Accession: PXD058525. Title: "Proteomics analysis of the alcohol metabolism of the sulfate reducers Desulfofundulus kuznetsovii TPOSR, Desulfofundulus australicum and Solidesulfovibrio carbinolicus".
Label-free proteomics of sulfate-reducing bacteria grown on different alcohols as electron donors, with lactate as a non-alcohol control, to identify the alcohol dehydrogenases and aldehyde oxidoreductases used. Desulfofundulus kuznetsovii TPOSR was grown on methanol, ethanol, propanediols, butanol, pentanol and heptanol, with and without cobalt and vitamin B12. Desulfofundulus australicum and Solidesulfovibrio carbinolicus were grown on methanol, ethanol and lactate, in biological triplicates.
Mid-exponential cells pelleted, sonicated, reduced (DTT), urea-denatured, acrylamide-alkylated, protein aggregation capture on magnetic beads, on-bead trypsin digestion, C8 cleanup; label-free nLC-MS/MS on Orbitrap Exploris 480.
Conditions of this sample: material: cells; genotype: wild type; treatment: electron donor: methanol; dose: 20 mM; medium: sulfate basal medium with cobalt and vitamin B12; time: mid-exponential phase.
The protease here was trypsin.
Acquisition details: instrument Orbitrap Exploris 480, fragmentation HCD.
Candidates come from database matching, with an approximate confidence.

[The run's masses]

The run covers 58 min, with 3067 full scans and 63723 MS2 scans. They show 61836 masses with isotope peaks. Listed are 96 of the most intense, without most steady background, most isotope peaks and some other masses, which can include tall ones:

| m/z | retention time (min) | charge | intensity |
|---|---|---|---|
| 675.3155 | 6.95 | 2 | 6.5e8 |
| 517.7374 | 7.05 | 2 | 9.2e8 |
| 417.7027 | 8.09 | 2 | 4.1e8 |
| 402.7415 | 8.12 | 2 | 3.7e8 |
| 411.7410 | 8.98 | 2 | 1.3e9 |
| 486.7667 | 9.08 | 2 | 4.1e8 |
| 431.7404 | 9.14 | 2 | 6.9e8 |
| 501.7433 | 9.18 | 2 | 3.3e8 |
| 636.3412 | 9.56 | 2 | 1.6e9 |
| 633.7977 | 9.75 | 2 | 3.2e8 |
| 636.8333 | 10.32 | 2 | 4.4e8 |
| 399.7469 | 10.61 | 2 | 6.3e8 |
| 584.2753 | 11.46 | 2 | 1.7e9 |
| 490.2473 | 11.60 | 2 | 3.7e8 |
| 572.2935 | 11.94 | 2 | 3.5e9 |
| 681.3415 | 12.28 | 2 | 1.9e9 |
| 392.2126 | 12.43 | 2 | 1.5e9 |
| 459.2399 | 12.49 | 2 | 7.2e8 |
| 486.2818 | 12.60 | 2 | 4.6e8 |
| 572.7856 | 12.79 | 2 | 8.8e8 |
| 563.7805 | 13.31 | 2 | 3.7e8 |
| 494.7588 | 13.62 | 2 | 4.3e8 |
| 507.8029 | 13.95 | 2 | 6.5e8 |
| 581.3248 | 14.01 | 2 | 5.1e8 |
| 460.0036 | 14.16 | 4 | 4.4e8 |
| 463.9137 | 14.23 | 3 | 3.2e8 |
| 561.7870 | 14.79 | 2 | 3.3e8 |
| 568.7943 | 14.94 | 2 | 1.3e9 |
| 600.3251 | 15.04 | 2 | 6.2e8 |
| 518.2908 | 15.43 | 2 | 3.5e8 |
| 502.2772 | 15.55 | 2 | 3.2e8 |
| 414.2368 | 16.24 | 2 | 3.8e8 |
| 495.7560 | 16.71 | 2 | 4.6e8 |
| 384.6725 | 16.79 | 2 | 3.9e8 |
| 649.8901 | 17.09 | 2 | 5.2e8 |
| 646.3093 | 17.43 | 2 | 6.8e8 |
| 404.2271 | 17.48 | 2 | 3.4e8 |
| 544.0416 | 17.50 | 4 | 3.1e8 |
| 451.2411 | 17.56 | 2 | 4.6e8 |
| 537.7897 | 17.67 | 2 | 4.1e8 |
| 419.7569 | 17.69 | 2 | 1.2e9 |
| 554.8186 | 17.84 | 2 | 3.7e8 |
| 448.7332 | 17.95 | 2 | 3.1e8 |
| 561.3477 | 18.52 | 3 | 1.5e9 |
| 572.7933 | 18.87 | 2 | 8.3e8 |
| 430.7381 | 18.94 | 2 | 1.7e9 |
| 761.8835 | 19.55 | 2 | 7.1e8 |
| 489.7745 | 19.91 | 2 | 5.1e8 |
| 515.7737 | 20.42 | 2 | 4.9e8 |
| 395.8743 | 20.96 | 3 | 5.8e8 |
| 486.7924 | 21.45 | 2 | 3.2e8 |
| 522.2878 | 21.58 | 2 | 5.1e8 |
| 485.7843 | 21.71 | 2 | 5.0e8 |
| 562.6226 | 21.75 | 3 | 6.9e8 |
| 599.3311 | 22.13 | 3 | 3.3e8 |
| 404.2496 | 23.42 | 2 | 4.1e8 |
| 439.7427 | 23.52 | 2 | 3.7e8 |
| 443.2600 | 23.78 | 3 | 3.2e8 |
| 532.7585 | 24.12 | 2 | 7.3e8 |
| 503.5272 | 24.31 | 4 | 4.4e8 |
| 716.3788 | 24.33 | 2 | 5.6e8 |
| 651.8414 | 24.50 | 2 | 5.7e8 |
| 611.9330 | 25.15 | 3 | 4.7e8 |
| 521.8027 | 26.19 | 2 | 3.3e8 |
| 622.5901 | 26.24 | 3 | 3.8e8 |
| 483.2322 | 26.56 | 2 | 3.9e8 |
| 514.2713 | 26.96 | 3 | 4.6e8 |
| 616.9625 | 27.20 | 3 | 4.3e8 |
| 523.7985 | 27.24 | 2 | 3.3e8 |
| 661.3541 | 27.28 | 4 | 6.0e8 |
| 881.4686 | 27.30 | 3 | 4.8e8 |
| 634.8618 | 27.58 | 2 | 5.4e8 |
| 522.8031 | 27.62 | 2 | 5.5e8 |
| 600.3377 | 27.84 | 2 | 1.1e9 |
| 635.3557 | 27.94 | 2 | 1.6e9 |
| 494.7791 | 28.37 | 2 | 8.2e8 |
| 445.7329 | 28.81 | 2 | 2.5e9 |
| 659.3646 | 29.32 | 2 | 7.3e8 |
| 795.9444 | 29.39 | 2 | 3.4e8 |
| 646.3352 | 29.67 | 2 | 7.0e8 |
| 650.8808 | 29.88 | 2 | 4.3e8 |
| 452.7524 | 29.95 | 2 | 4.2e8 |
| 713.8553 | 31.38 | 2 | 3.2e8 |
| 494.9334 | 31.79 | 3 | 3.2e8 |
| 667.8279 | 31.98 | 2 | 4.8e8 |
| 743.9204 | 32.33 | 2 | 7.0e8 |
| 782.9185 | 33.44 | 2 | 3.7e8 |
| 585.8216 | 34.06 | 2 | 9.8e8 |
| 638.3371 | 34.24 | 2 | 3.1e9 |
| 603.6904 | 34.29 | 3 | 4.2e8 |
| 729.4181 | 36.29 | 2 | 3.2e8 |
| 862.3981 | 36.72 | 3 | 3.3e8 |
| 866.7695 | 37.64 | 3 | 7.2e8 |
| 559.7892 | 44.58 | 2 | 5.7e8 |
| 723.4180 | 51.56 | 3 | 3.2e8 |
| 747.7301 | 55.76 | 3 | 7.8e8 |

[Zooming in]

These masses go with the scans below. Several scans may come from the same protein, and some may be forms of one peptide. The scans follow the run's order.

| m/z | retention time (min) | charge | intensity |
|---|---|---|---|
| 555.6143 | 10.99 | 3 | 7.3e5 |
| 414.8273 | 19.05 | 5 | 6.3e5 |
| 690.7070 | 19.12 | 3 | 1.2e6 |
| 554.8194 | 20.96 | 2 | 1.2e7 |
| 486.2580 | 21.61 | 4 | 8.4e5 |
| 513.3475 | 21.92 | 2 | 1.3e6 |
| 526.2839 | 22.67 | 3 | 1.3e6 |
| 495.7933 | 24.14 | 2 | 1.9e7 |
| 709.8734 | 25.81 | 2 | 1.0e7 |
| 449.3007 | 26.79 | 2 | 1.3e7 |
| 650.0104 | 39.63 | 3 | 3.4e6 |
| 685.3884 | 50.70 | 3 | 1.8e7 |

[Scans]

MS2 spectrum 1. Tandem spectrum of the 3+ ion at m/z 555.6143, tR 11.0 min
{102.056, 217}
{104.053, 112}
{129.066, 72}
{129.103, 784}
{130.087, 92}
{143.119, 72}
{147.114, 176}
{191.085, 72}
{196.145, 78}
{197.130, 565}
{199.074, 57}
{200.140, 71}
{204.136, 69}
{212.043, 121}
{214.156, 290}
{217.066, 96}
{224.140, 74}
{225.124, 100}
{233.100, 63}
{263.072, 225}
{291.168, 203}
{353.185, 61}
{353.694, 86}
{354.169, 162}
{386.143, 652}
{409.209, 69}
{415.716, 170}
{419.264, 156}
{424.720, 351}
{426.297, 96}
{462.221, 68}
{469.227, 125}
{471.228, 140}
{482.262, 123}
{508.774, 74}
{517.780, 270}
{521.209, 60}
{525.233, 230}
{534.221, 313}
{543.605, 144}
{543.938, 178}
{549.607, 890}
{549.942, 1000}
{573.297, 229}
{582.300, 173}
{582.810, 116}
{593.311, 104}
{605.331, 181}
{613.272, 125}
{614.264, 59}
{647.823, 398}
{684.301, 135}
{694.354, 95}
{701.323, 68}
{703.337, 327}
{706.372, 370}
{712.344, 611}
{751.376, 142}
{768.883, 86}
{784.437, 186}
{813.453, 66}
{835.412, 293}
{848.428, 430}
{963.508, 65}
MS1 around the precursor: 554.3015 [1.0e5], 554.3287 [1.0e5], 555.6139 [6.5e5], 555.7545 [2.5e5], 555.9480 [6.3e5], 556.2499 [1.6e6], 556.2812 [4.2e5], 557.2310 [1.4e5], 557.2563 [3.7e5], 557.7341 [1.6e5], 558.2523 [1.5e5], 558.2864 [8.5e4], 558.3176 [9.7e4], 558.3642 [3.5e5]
Peak annotations:
102.056  imm E
104.053  imm M
129.103  y1-H2O
130.087  y1-NH3
147.114  y1
200.140  AK internal
204.136  y2
214.156  a2
224.140  b2-H2O
225.124  b2-NH3
291.168  y3
353.185  b3-H2O
353.694  y7^2
354.169  b3-NH3
409.209  y8-H2O^2
415.716  b7^2
419.264  y4
471.228  b8-H2O^2
482.262  y9^2
508.774  y10-H2O^2
517.780  y10^2
549.607  precursor-H2O^3
549.942  precursor-NH3^3
573.297  y11-H2O^2
582.300  y11^2
605.331  y6
613.272  b5-H2O
614.264  b5-NH3
647.823  y12^2
684.301  b6-H2O
703.337  y13-H2O^2
706.372  y7
712.344  y13^2
768.883  y14^2
835.412  y8
963.508  y9
Proposed peptides:
1) QIEMEAKETADKSGK (prob. 99%)
Protein: Ribonuclease Y (rny, A0A4P6HP30, Solidesulfovibrio carbinolicus)

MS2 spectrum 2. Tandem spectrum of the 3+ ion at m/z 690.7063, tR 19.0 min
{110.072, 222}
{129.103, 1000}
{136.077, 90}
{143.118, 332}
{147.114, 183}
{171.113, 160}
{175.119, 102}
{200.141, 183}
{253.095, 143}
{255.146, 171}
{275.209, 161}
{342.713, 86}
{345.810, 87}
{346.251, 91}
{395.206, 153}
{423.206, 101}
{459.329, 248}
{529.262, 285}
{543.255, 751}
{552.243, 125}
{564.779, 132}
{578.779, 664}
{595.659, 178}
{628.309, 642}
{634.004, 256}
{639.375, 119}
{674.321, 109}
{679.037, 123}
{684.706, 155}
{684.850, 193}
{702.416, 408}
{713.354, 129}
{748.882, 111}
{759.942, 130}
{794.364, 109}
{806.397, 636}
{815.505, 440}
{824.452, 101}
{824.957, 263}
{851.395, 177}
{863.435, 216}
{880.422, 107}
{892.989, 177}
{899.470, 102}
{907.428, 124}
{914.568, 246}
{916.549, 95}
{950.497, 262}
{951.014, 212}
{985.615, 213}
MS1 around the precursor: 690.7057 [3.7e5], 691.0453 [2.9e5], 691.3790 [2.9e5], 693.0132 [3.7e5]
Peak annotations:
110.072  imm H
129.103  y1-H2O
143.118  a2
147.114  y1
171.113  b2
200.141  AK internal
253.095  DH internal
275.209  y2
346.251  y3
395.206  a4
423.206  b4
459.329  y4
543.255  b10^2
552.243  b5
578.779  b11^2
595.659  y17^3
628.309  b12^2
634.004  y18^3
684.706  precursor-H2O^3
684.850  b13^2
702.416  y7
713.354  b14^2
748.882  b15^2
759.942  y15^2
794.364  b7
806.397  b16^2
815.505  y8
824.452  y16^2
851.395  b8
892.989  y17^2
914.568  y9
950.497  y18^2
985.615  y10
Proposed peptides:
1) AVDHEIEGPHAVIGADLAKK (prob. 99%)
Protein: Ribonuclease Y (rny, A0A4P6HP30, Solidesulfovibrio carbinolicus)

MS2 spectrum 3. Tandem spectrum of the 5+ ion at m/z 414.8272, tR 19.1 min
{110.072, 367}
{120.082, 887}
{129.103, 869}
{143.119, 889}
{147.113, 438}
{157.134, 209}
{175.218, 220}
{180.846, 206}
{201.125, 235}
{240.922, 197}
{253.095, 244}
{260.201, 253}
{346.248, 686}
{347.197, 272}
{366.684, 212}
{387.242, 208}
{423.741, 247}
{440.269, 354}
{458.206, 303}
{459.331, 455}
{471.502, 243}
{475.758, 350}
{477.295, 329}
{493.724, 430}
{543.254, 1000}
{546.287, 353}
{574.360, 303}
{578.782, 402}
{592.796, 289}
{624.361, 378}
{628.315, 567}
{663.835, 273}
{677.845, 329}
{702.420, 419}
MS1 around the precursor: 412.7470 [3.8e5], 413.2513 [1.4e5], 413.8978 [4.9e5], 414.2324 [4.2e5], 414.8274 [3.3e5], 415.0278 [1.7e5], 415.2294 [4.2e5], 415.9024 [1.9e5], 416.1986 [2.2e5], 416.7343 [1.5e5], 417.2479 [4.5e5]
The same neutral mass as scan 2, in a different charge state and at about the same time. The peaks in common include scan 2's b10^2, b11^2, b12^2, y1, y3, y4 and y7.
Peak annotations:
110.072  imm H
129.103  y1-H2O
143.119  a2
147.113  y1
253.095  DH internal
346.248  y3
459.331  y4
543.254  b10^2
574.360  y5
578.782  b11^2
628.315  b12^2
702.420  y7
Proposed peptides:
1) AVDHEIEGPHAVIGADLAKK (prob. 90%)
Protein: Ribonuclease Y (rny, A0A4P6HP30, Solidesulfovibrio carbinolicus)

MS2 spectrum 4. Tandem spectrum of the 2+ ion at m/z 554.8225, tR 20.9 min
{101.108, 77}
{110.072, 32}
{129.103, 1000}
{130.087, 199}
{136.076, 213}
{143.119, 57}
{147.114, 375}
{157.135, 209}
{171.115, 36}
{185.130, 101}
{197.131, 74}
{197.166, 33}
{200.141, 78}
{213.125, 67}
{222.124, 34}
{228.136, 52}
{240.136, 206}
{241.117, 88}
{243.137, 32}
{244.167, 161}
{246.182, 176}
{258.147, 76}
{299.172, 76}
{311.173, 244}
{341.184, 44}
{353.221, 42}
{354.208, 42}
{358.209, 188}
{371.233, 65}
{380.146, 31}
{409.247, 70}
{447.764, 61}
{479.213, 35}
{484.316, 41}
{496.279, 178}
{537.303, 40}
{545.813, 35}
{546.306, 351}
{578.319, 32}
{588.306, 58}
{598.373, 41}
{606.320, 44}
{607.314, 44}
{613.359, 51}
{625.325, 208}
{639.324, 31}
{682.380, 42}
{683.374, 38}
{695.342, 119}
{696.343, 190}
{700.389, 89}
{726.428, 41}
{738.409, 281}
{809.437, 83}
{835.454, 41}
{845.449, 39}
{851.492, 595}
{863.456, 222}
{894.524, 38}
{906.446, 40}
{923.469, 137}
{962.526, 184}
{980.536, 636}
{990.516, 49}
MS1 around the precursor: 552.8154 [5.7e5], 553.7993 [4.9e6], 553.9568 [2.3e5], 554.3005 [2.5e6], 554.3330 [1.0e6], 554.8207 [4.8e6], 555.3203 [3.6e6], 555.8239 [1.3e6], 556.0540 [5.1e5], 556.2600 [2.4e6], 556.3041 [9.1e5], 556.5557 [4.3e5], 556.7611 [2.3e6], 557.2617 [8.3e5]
Peak annotations:
101.108  a1
129.103  y1-H2O
130.087  y1-NH3
136.076  imm Y
147.114  y1
240.136  b2-H2O
241.117  b2-NH3
243.137  EL internal
246.182  y2
258.147  b2
353.221  b3-H2O
354.208  b3-NH3
371.233  b3
380.146  ESY internal
409.247  y3
479.213  ESYV internal
484.316  b4
496.279  y4
545.813  precursor-H2O^2
546.306  precursor-NH3^2
607.314  y5-H2O
613.359  b5
625.325  y5
682.380  b6-H2O
700.389  b6
738.409  y6
845.449  b7-H2O
851.492  y7
863.456  b7
962.526  b8
980.536  y8
Proposed peptides:
1) KELLESYVK (prob. 99%)
Protein: Ribonuclease Y (rny, A0A4P6HP30, Solidesulfovibrio carbinolicus)

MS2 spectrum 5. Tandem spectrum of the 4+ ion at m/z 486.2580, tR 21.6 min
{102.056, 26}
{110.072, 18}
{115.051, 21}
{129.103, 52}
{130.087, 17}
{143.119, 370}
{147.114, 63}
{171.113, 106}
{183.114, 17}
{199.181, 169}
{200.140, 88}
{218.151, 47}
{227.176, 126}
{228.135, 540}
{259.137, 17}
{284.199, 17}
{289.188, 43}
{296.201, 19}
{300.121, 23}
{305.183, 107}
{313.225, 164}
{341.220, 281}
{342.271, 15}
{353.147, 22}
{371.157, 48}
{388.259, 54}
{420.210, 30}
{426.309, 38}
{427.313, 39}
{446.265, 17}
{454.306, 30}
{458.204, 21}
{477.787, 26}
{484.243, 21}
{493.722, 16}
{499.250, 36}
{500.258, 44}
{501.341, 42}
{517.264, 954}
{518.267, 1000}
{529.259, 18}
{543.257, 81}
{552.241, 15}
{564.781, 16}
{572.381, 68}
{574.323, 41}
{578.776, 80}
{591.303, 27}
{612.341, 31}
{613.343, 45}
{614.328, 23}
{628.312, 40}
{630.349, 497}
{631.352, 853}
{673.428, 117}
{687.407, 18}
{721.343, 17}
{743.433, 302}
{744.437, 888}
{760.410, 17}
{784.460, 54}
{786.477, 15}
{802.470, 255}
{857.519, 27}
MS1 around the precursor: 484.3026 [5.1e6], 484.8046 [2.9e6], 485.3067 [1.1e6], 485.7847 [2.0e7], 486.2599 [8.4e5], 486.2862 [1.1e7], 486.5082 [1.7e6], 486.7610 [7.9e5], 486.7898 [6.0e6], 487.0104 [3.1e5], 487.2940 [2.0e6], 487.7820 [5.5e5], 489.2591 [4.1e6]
Compared with scan 2, the neutral mass is about 128.09 Da lighter. Recurring here: scan 2's b2, b5, b10^2, b11^2, b12^2 and y1. Moved by the same mass: that scan's y3 to 218.151 (y2 here), y7 to 574.323 (y6 here), y8 to 687.407 (y7 here), y9 to 786.477 (y8 here), y10 to 857.519 (y9 here).
Peak annotations:
102.056  imm E
110.072  imm H
129.103  y1-H2O
130.087  y1-NH3
143.119  a2
147.114  y1
171.113  b2
200.140  y2-H2O
218.151  y2
313.225  y3-H2O
446.265  y4
543.257  b10^2
552.241  b5
574.323  y6
578.776  b11^2
591.303  y17^3
628.312  b12^2
630.349  y13-H2O^2
687.407  y7
760.410  y15^2
786.477  y8
857.519  y9
Proposed peptides:
1) AVDHEIEGPHAVIGADLAK (prob. 99%)
Protein: Ribonuclease Y (rny, A0A4P6HP30, Solidesulfovibrio carbinolicus)
Probably mixed in: GGIIIPDSAK, 2+, precursor 485.78. Ions: b2 115.051, b3 228.135, y3 305.183, b4 341.220, y4 420.210, b5 454.306, y5 517.264, y7 743.433

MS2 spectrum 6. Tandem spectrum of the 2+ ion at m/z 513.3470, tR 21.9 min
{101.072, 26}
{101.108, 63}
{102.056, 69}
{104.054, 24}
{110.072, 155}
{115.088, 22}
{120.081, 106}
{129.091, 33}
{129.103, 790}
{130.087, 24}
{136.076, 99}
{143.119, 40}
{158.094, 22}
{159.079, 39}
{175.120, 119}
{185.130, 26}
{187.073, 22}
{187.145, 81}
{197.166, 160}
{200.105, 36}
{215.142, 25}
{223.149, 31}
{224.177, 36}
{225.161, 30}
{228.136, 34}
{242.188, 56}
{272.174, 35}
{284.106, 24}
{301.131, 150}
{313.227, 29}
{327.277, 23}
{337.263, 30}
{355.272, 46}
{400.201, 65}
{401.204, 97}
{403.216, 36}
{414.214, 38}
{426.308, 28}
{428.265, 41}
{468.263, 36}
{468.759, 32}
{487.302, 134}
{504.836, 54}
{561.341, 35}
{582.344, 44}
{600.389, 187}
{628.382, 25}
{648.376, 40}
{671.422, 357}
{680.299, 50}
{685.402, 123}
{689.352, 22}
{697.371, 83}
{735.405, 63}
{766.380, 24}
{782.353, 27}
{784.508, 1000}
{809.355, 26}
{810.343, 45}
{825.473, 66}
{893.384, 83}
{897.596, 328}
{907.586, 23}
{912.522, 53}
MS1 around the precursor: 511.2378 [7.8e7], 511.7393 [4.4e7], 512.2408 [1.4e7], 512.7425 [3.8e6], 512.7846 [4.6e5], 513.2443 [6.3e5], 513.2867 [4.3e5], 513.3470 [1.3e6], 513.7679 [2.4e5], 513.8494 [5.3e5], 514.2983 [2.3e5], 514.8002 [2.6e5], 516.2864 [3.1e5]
Peak annotations:
101.072  imm Q
101.108  a1
158.094  y1-NH3
175.120  y1
185.130  LA internal
224.177  b2-H2O
225.161  b2-NH3
242.188  b2
327.277  a3
337.263  b3-H2O
355.272  b3
426.308  b4
487.302  y4
504.836  precursor-NH3^2
600.389  y5
671.422  y6
784.508  y7
897.596  y8
Proposed peptides:
1) KILALAIQR (prob. 99%)
Protein: Ribonuclease Y (rny, A0A4P6HP30, Solidesulfovibrio carbinolicus)

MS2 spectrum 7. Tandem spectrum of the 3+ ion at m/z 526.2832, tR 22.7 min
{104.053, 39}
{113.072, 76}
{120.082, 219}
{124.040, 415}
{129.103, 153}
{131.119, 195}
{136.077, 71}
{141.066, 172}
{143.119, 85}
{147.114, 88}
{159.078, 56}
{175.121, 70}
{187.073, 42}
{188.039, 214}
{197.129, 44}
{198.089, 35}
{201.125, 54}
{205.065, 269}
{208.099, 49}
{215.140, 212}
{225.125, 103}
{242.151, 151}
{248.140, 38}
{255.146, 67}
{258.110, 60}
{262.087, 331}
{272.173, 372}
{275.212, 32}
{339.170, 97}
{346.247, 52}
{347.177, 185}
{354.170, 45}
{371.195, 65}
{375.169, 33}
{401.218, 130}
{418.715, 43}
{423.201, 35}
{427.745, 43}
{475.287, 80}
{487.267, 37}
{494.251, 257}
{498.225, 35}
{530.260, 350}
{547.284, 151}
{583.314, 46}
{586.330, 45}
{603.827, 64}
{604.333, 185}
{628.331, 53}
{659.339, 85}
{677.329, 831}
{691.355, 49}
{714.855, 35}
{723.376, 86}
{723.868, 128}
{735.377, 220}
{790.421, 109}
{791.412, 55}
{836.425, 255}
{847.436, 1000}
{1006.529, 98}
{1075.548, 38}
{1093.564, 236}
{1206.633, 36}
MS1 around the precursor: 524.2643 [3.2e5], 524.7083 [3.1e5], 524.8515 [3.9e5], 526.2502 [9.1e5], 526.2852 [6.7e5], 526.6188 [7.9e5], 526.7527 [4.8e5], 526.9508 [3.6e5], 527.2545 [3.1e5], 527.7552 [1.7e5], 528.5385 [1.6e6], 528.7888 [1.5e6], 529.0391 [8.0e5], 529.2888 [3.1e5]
Peak annotations:
104.053  imm M
129.103  y1-H2O
147.114  y1
225.125  b2-NH3
242.151  b2
275.212  y2
346.247  y3
354.170  b3-NH3
371.195  b3
418.715  y7^2
475.287  y4
547.284  y10^2
586.330  y5-H2O
603.827  y11^2
604.333  y5
628.331  b6
659.339  y12-H2O^2
723.376  y13-H2O^2
723.868  y13-NH3^2
735.377  y6
836.425  y7
1006.529  y9
1075.548  y10-H2O
1093.564  y10
Proposed peptides:
1) LQEISGLTMEEAKK (prob. 99%)
Protein: Ribonuclease Y (rny, A0A4P6HP30, Solidesulfovibrio carbinolicus)
Probably mixed in: GM[+15.9949]GLFEEPR, 2+, precursor 526.25. Ions: y1 175.121, b2 205.065, b3 262.087, y2 272.173, b4 375.169, y3 401.218, y4 530.260, y5 677.329, y7 847.436

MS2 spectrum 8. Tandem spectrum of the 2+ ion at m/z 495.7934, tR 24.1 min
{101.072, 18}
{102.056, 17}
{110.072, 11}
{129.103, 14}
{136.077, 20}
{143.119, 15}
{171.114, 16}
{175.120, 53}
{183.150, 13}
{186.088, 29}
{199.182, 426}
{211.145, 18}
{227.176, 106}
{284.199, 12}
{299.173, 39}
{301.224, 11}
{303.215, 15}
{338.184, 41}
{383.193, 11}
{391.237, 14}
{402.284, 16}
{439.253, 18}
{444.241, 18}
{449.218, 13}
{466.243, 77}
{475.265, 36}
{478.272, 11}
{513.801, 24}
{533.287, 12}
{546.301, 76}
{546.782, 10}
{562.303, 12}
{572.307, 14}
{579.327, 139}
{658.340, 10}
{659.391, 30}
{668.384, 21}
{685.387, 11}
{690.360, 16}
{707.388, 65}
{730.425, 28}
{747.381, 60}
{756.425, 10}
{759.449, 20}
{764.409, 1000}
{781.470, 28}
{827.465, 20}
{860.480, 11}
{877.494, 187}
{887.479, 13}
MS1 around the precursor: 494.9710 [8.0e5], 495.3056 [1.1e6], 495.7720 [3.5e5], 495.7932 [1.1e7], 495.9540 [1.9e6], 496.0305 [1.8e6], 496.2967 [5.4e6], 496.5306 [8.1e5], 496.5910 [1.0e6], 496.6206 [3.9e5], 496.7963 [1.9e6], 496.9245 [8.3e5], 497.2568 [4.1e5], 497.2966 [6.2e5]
Peak annotations:
101.072  imm Q
136.077  imm Y
143.119  LG-CO internal
171.114  LG internal
175.120  y1
186.088  GQ internal
199.182  a2
227.176  b2
284.199  b3
299.173  LGQ internal
338.184  y2
439.253  y7^2
449.218  y3-NH3
466.243  y3
562.303  y4-NH3
579.327  y4
690.360  y5-NH3
707.388  y5
747.381  y6-NH3
764.409  y6
877.494  y7
Proposed peptides:
1) LLGQLQYR (prob. 99%)
Protein: Ribonuclease Y (rny, A0A4P6HP30, Solidesulfovibrio carbinolicus)

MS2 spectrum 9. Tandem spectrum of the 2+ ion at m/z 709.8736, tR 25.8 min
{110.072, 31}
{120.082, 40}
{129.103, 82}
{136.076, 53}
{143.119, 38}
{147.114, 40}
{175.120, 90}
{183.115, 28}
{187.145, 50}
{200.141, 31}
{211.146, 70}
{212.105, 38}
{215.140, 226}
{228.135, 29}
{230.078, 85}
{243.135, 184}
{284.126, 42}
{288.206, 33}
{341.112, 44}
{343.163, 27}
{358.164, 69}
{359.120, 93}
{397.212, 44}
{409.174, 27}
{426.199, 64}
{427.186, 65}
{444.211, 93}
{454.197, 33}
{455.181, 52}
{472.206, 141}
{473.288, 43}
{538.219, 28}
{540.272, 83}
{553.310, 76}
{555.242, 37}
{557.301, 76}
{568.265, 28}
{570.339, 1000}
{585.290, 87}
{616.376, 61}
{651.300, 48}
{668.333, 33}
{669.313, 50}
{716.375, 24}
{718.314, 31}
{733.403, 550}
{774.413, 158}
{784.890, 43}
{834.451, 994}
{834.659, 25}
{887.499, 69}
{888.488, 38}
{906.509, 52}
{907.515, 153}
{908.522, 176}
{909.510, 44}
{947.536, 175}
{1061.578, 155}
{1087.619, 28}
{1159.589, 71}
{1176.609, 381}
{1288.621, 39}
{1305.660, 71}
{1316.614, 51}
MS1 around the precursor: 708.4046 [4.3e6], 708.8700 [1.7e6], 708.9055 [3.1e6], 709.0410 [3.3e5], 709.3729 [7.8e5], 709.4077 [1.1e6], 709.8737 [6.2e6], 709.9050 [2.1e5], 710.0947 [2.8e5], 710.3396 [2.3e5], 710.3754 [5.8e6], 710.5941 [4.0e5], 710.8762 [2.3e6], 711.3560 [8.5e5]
Peak annotations:
136.076  imm Y
175.120  y1
200.141  NL-CO internal
215.140  a2
228.135  NL internal
230.078  DN internal
243.135  b2
288.206  y2
341.112  EDN-H2O internal
343.163  DNL internal
358.164  b3
359.120  EDN internal
444.211  a4
454.197  b4-H2O
455.181  b4-NH3
472.206  b4
473.288  y4
553.310  y5-NH3
568.265  b5-NH3
570.339  y5
585.290  b5
668.333  b6-H2O
669.313  b6-NH3
716.375  y6-NH3
733.403  y6
834.451  y7
947.536  y8
1061.578  y9
1159.589  y10-NH3
1176.609  y10
1288.621  y11-NH3
1305.660  y11
Proposed peptides:
1) IEDNLTYPGQIR (prob. 99%)
Protein: Ribonuclease Y (rny, A0A4P6HP30, Solidesulfovibrio carbinolicus)

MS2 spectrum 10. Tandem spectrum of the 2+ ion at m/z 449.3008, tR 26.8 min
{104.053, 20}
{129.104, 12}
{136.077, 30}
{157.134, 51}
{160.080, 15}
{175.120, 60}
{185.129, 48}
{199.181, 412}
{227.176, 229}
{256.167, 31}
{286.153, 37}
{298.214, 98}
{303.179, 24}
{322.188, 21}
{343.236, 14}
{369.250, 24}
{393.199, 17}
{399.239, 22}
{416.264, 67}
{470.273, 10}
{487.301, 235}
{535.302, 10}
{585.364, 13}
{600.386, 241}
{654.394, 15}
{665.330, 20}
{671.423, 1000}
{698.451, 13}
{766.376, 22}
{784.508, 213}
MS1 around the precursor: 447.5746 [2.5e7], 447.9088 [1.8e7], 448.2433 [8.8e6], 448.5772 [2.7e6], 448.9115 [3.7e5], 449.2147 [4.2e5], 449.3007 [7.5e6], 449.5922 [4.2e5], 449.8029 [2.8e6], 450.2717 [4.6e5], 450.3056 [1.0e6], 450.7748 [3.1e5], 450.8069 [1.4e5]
Compared with scan 6, this peptide measures about 128.09 Da lighter. The peaks in common include scan 6's y1, y4, y5, y6 and y7. Shifted by that mass: scan 6's b3 to 227.176 (b2 here), b4 to 298.214 (b3 here).
Peak annotations:
157.134  LA-CO internal
175.120  y1
185.129  LA internal
199.181  a2
227.176  b2
256.167  ALA internal
286.153  y2-NH3
298.214  b3
303.179  y2
369.250  LALA internal
399.239  y3-NH3
416.264  y3
470.273  y4-NH3
487.301  y4
600.386  y5
654.394  y6-NH3
671.423  y6
784.508  y7
Proposed peptides:
1) ILALAIQR (prob. 99%)
Protein: Ribonuclease Y (rny, A0A4P6HP30, Solidesulfovibrio carbinolicus)

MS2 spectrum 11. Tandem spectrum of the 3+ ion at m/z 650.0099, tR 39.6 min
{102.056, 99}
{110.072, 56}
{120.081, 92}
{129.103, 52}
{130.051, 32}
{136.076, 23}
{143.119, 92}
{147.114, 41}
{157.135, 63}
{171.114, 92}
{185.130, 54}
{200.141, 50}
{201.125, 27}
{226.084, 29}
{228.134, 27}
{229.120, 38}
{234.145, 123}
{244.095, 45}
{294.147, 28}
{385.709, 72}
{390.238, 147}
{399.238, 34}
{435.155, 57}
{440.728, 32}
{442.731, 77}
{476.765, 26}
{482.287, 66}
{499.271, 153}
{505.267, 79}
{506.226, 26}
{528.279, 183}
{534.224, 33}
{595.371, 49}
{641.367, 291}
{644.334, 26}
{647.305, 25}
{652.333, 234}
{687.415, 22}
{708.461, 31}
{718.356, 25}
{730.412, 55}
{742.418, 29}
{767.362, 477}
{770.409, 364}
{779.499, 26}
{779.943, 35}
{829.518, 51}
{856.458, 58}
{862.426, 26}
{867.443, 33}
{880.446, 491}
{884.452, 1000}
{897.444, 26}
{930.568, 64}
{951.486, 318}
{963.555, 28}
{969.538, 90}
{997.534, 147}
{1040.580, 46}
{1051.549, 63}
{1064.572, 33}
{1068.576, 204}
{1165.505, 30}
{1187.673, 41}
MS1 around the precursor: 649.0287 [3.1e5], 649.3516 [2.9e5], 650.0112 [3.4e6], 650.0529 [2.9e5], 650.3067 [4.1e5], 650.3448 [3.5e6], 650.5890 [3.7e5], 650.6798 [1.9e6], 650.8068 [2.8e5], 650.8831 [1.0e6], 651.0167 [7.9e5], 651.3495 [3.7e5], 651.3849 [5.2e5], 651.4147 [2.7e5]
Peak annotations:
102.056  imm E
120.081  imm F
129.103  y1-H2O
147.114  y1
157.135  LA-CO internal
185.130  LA internal
200.141  NL-CO internal
201.125  LD-CO internal
226.084  EN-H2O internal
228.134  NL internal
229.120  LD internal
234.145  y2
244.095  EN internal
385.709  b6^2
390.238  y4
399.238  b3
435.155  DFDG internal
440.728  y8^2
442.731  b7^2
499.271  b8^2
505.267  y5
528.279  b4
641.367  b5
644.334  precursor-NH3^3
652.333  y6
742.418  a6
767.362  y7
770.409  b6
856.458  a7
880.446  y8
884.452  b7
951.486  y9
969.538  a8
997.534  b8
1040.580  a9
1051.549  b9-NH3
1064.572  y10
1068.576  b9
Proposed peptides:
1) RLEELENLALDFDGVSK (prob. 99%)
Protein: Ribonuclease Y (rny, A0A4P6HP30, Solidesulfovibrio carbinolicus)

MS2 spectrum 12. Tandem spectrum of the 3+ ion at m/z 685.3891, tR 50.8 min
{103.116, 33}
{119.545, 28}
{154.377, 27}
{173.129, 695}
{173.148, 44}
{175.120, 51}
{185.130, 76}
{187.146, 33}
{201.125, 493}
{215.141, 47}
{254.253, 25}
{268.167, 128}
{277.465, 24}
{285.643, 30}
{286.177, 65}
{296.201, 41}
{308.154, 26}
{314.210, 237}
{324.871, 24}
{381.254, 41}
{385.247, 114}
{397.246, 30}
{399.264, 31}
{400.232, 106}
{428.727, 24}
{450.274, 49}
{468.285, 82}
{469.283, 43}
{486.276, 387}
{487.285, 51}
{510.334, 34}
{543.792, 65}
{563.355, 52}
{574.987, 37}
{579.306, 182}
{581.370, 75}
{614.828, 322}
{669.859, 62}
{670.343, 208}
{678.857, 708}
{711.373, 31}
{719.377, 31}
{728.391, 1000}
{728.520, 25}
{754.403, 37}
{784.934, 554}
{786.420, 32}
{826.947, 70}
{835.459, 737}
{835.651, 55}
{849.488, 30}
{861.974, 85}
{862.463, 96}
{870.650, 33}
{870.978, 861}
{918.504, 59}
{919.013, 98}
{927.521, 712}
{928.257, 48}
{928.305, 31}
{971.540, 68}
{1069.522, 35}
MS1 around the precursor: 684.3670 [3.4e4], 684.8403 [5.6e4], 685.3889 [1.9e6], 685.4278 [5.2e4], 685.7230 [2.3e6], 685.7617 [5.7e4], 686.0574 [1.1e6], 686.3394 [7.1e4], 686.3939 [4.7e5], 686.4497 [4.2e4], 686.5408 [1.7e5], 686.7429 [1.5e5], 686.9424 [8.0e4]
Peak annotations:
173.129  a2
175.120  y1
185.130  LA internal
187.146  TL-CO internal
201.125  b2
215.141  TL internal
268.167  LAT-H2O internal
286.177  LAT internal
296.201  b3-H2O
314.210  b3
385.247  b4
399.264  ILAT internal
400.232  y4
468.285  b5-H2O
486.276  y10^2
543.792  y11^2
579.306  y12^2
581.370  b6-H2O
614.828  y13^2
669.859  y14-H2O^2
670.343  y14-NH3^2
678.857  y14^2
728.391  y15^2
754.403  y8-NH3
784.934  y16^2
826.947  y17-NH3^2
835.459  y17^2
861.974  y18-H2O^2
862.463  y18-NH3^2
870.978  y18^2
919.013  y19-NH3^2
927.521  y19^2
971.540  y10
Proposed peptides:
1) SILATLVQAADSLSGARPGAR (prob. 99%)
Protein: Ribonuclease Y (rny, A0A4P6HP30, Solidesulfovibrio carbinolicus)

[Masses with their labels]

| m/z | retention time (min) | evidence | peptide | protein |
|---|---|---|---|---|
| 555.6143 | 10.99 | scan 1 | QIEMEAKETADKSGK | rny |
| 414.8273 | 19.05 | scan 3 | AVDHEIEGPHAVIGADLAKK | rny |
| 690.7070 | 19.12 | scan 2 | AVDHEIEGPHAVIGADLAKK | rny |
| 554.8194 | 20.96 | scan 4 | KELLESYVK | rny |
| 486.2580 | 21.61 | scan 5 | AVDHEIEGPHAVIGADLAK | rny |
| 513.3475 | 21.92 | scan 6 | KILALAIQR | rny |
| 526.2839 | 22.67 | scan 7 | LQEISGLTMEEAKK | rny |
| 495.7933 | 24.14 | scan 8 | LLGQLQYR | rny |
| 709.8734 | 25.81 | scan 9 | IEDNLTYPGQIR | rny |
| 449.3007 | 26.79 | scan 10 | ILALAIQR | rny |
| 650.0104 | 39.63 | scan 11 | RLEELENLALDFDGVSK | rny |
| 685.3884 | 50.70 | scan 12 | SILATLVQAADSLSGARPGAR | rny |

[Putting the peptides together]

- Scans 1, 2, 3, 4, 5, 6, 7, 8, 9, 10, 11 and 12: 11 peptides of Ribonuclease Y (rny, A0A4P6HP30, Solidesulfovibrio carbinolicus). These scans cover residues 143-156, 176-199, 321-328, 372-391, 413-459 and 494-505 of its 519 residues.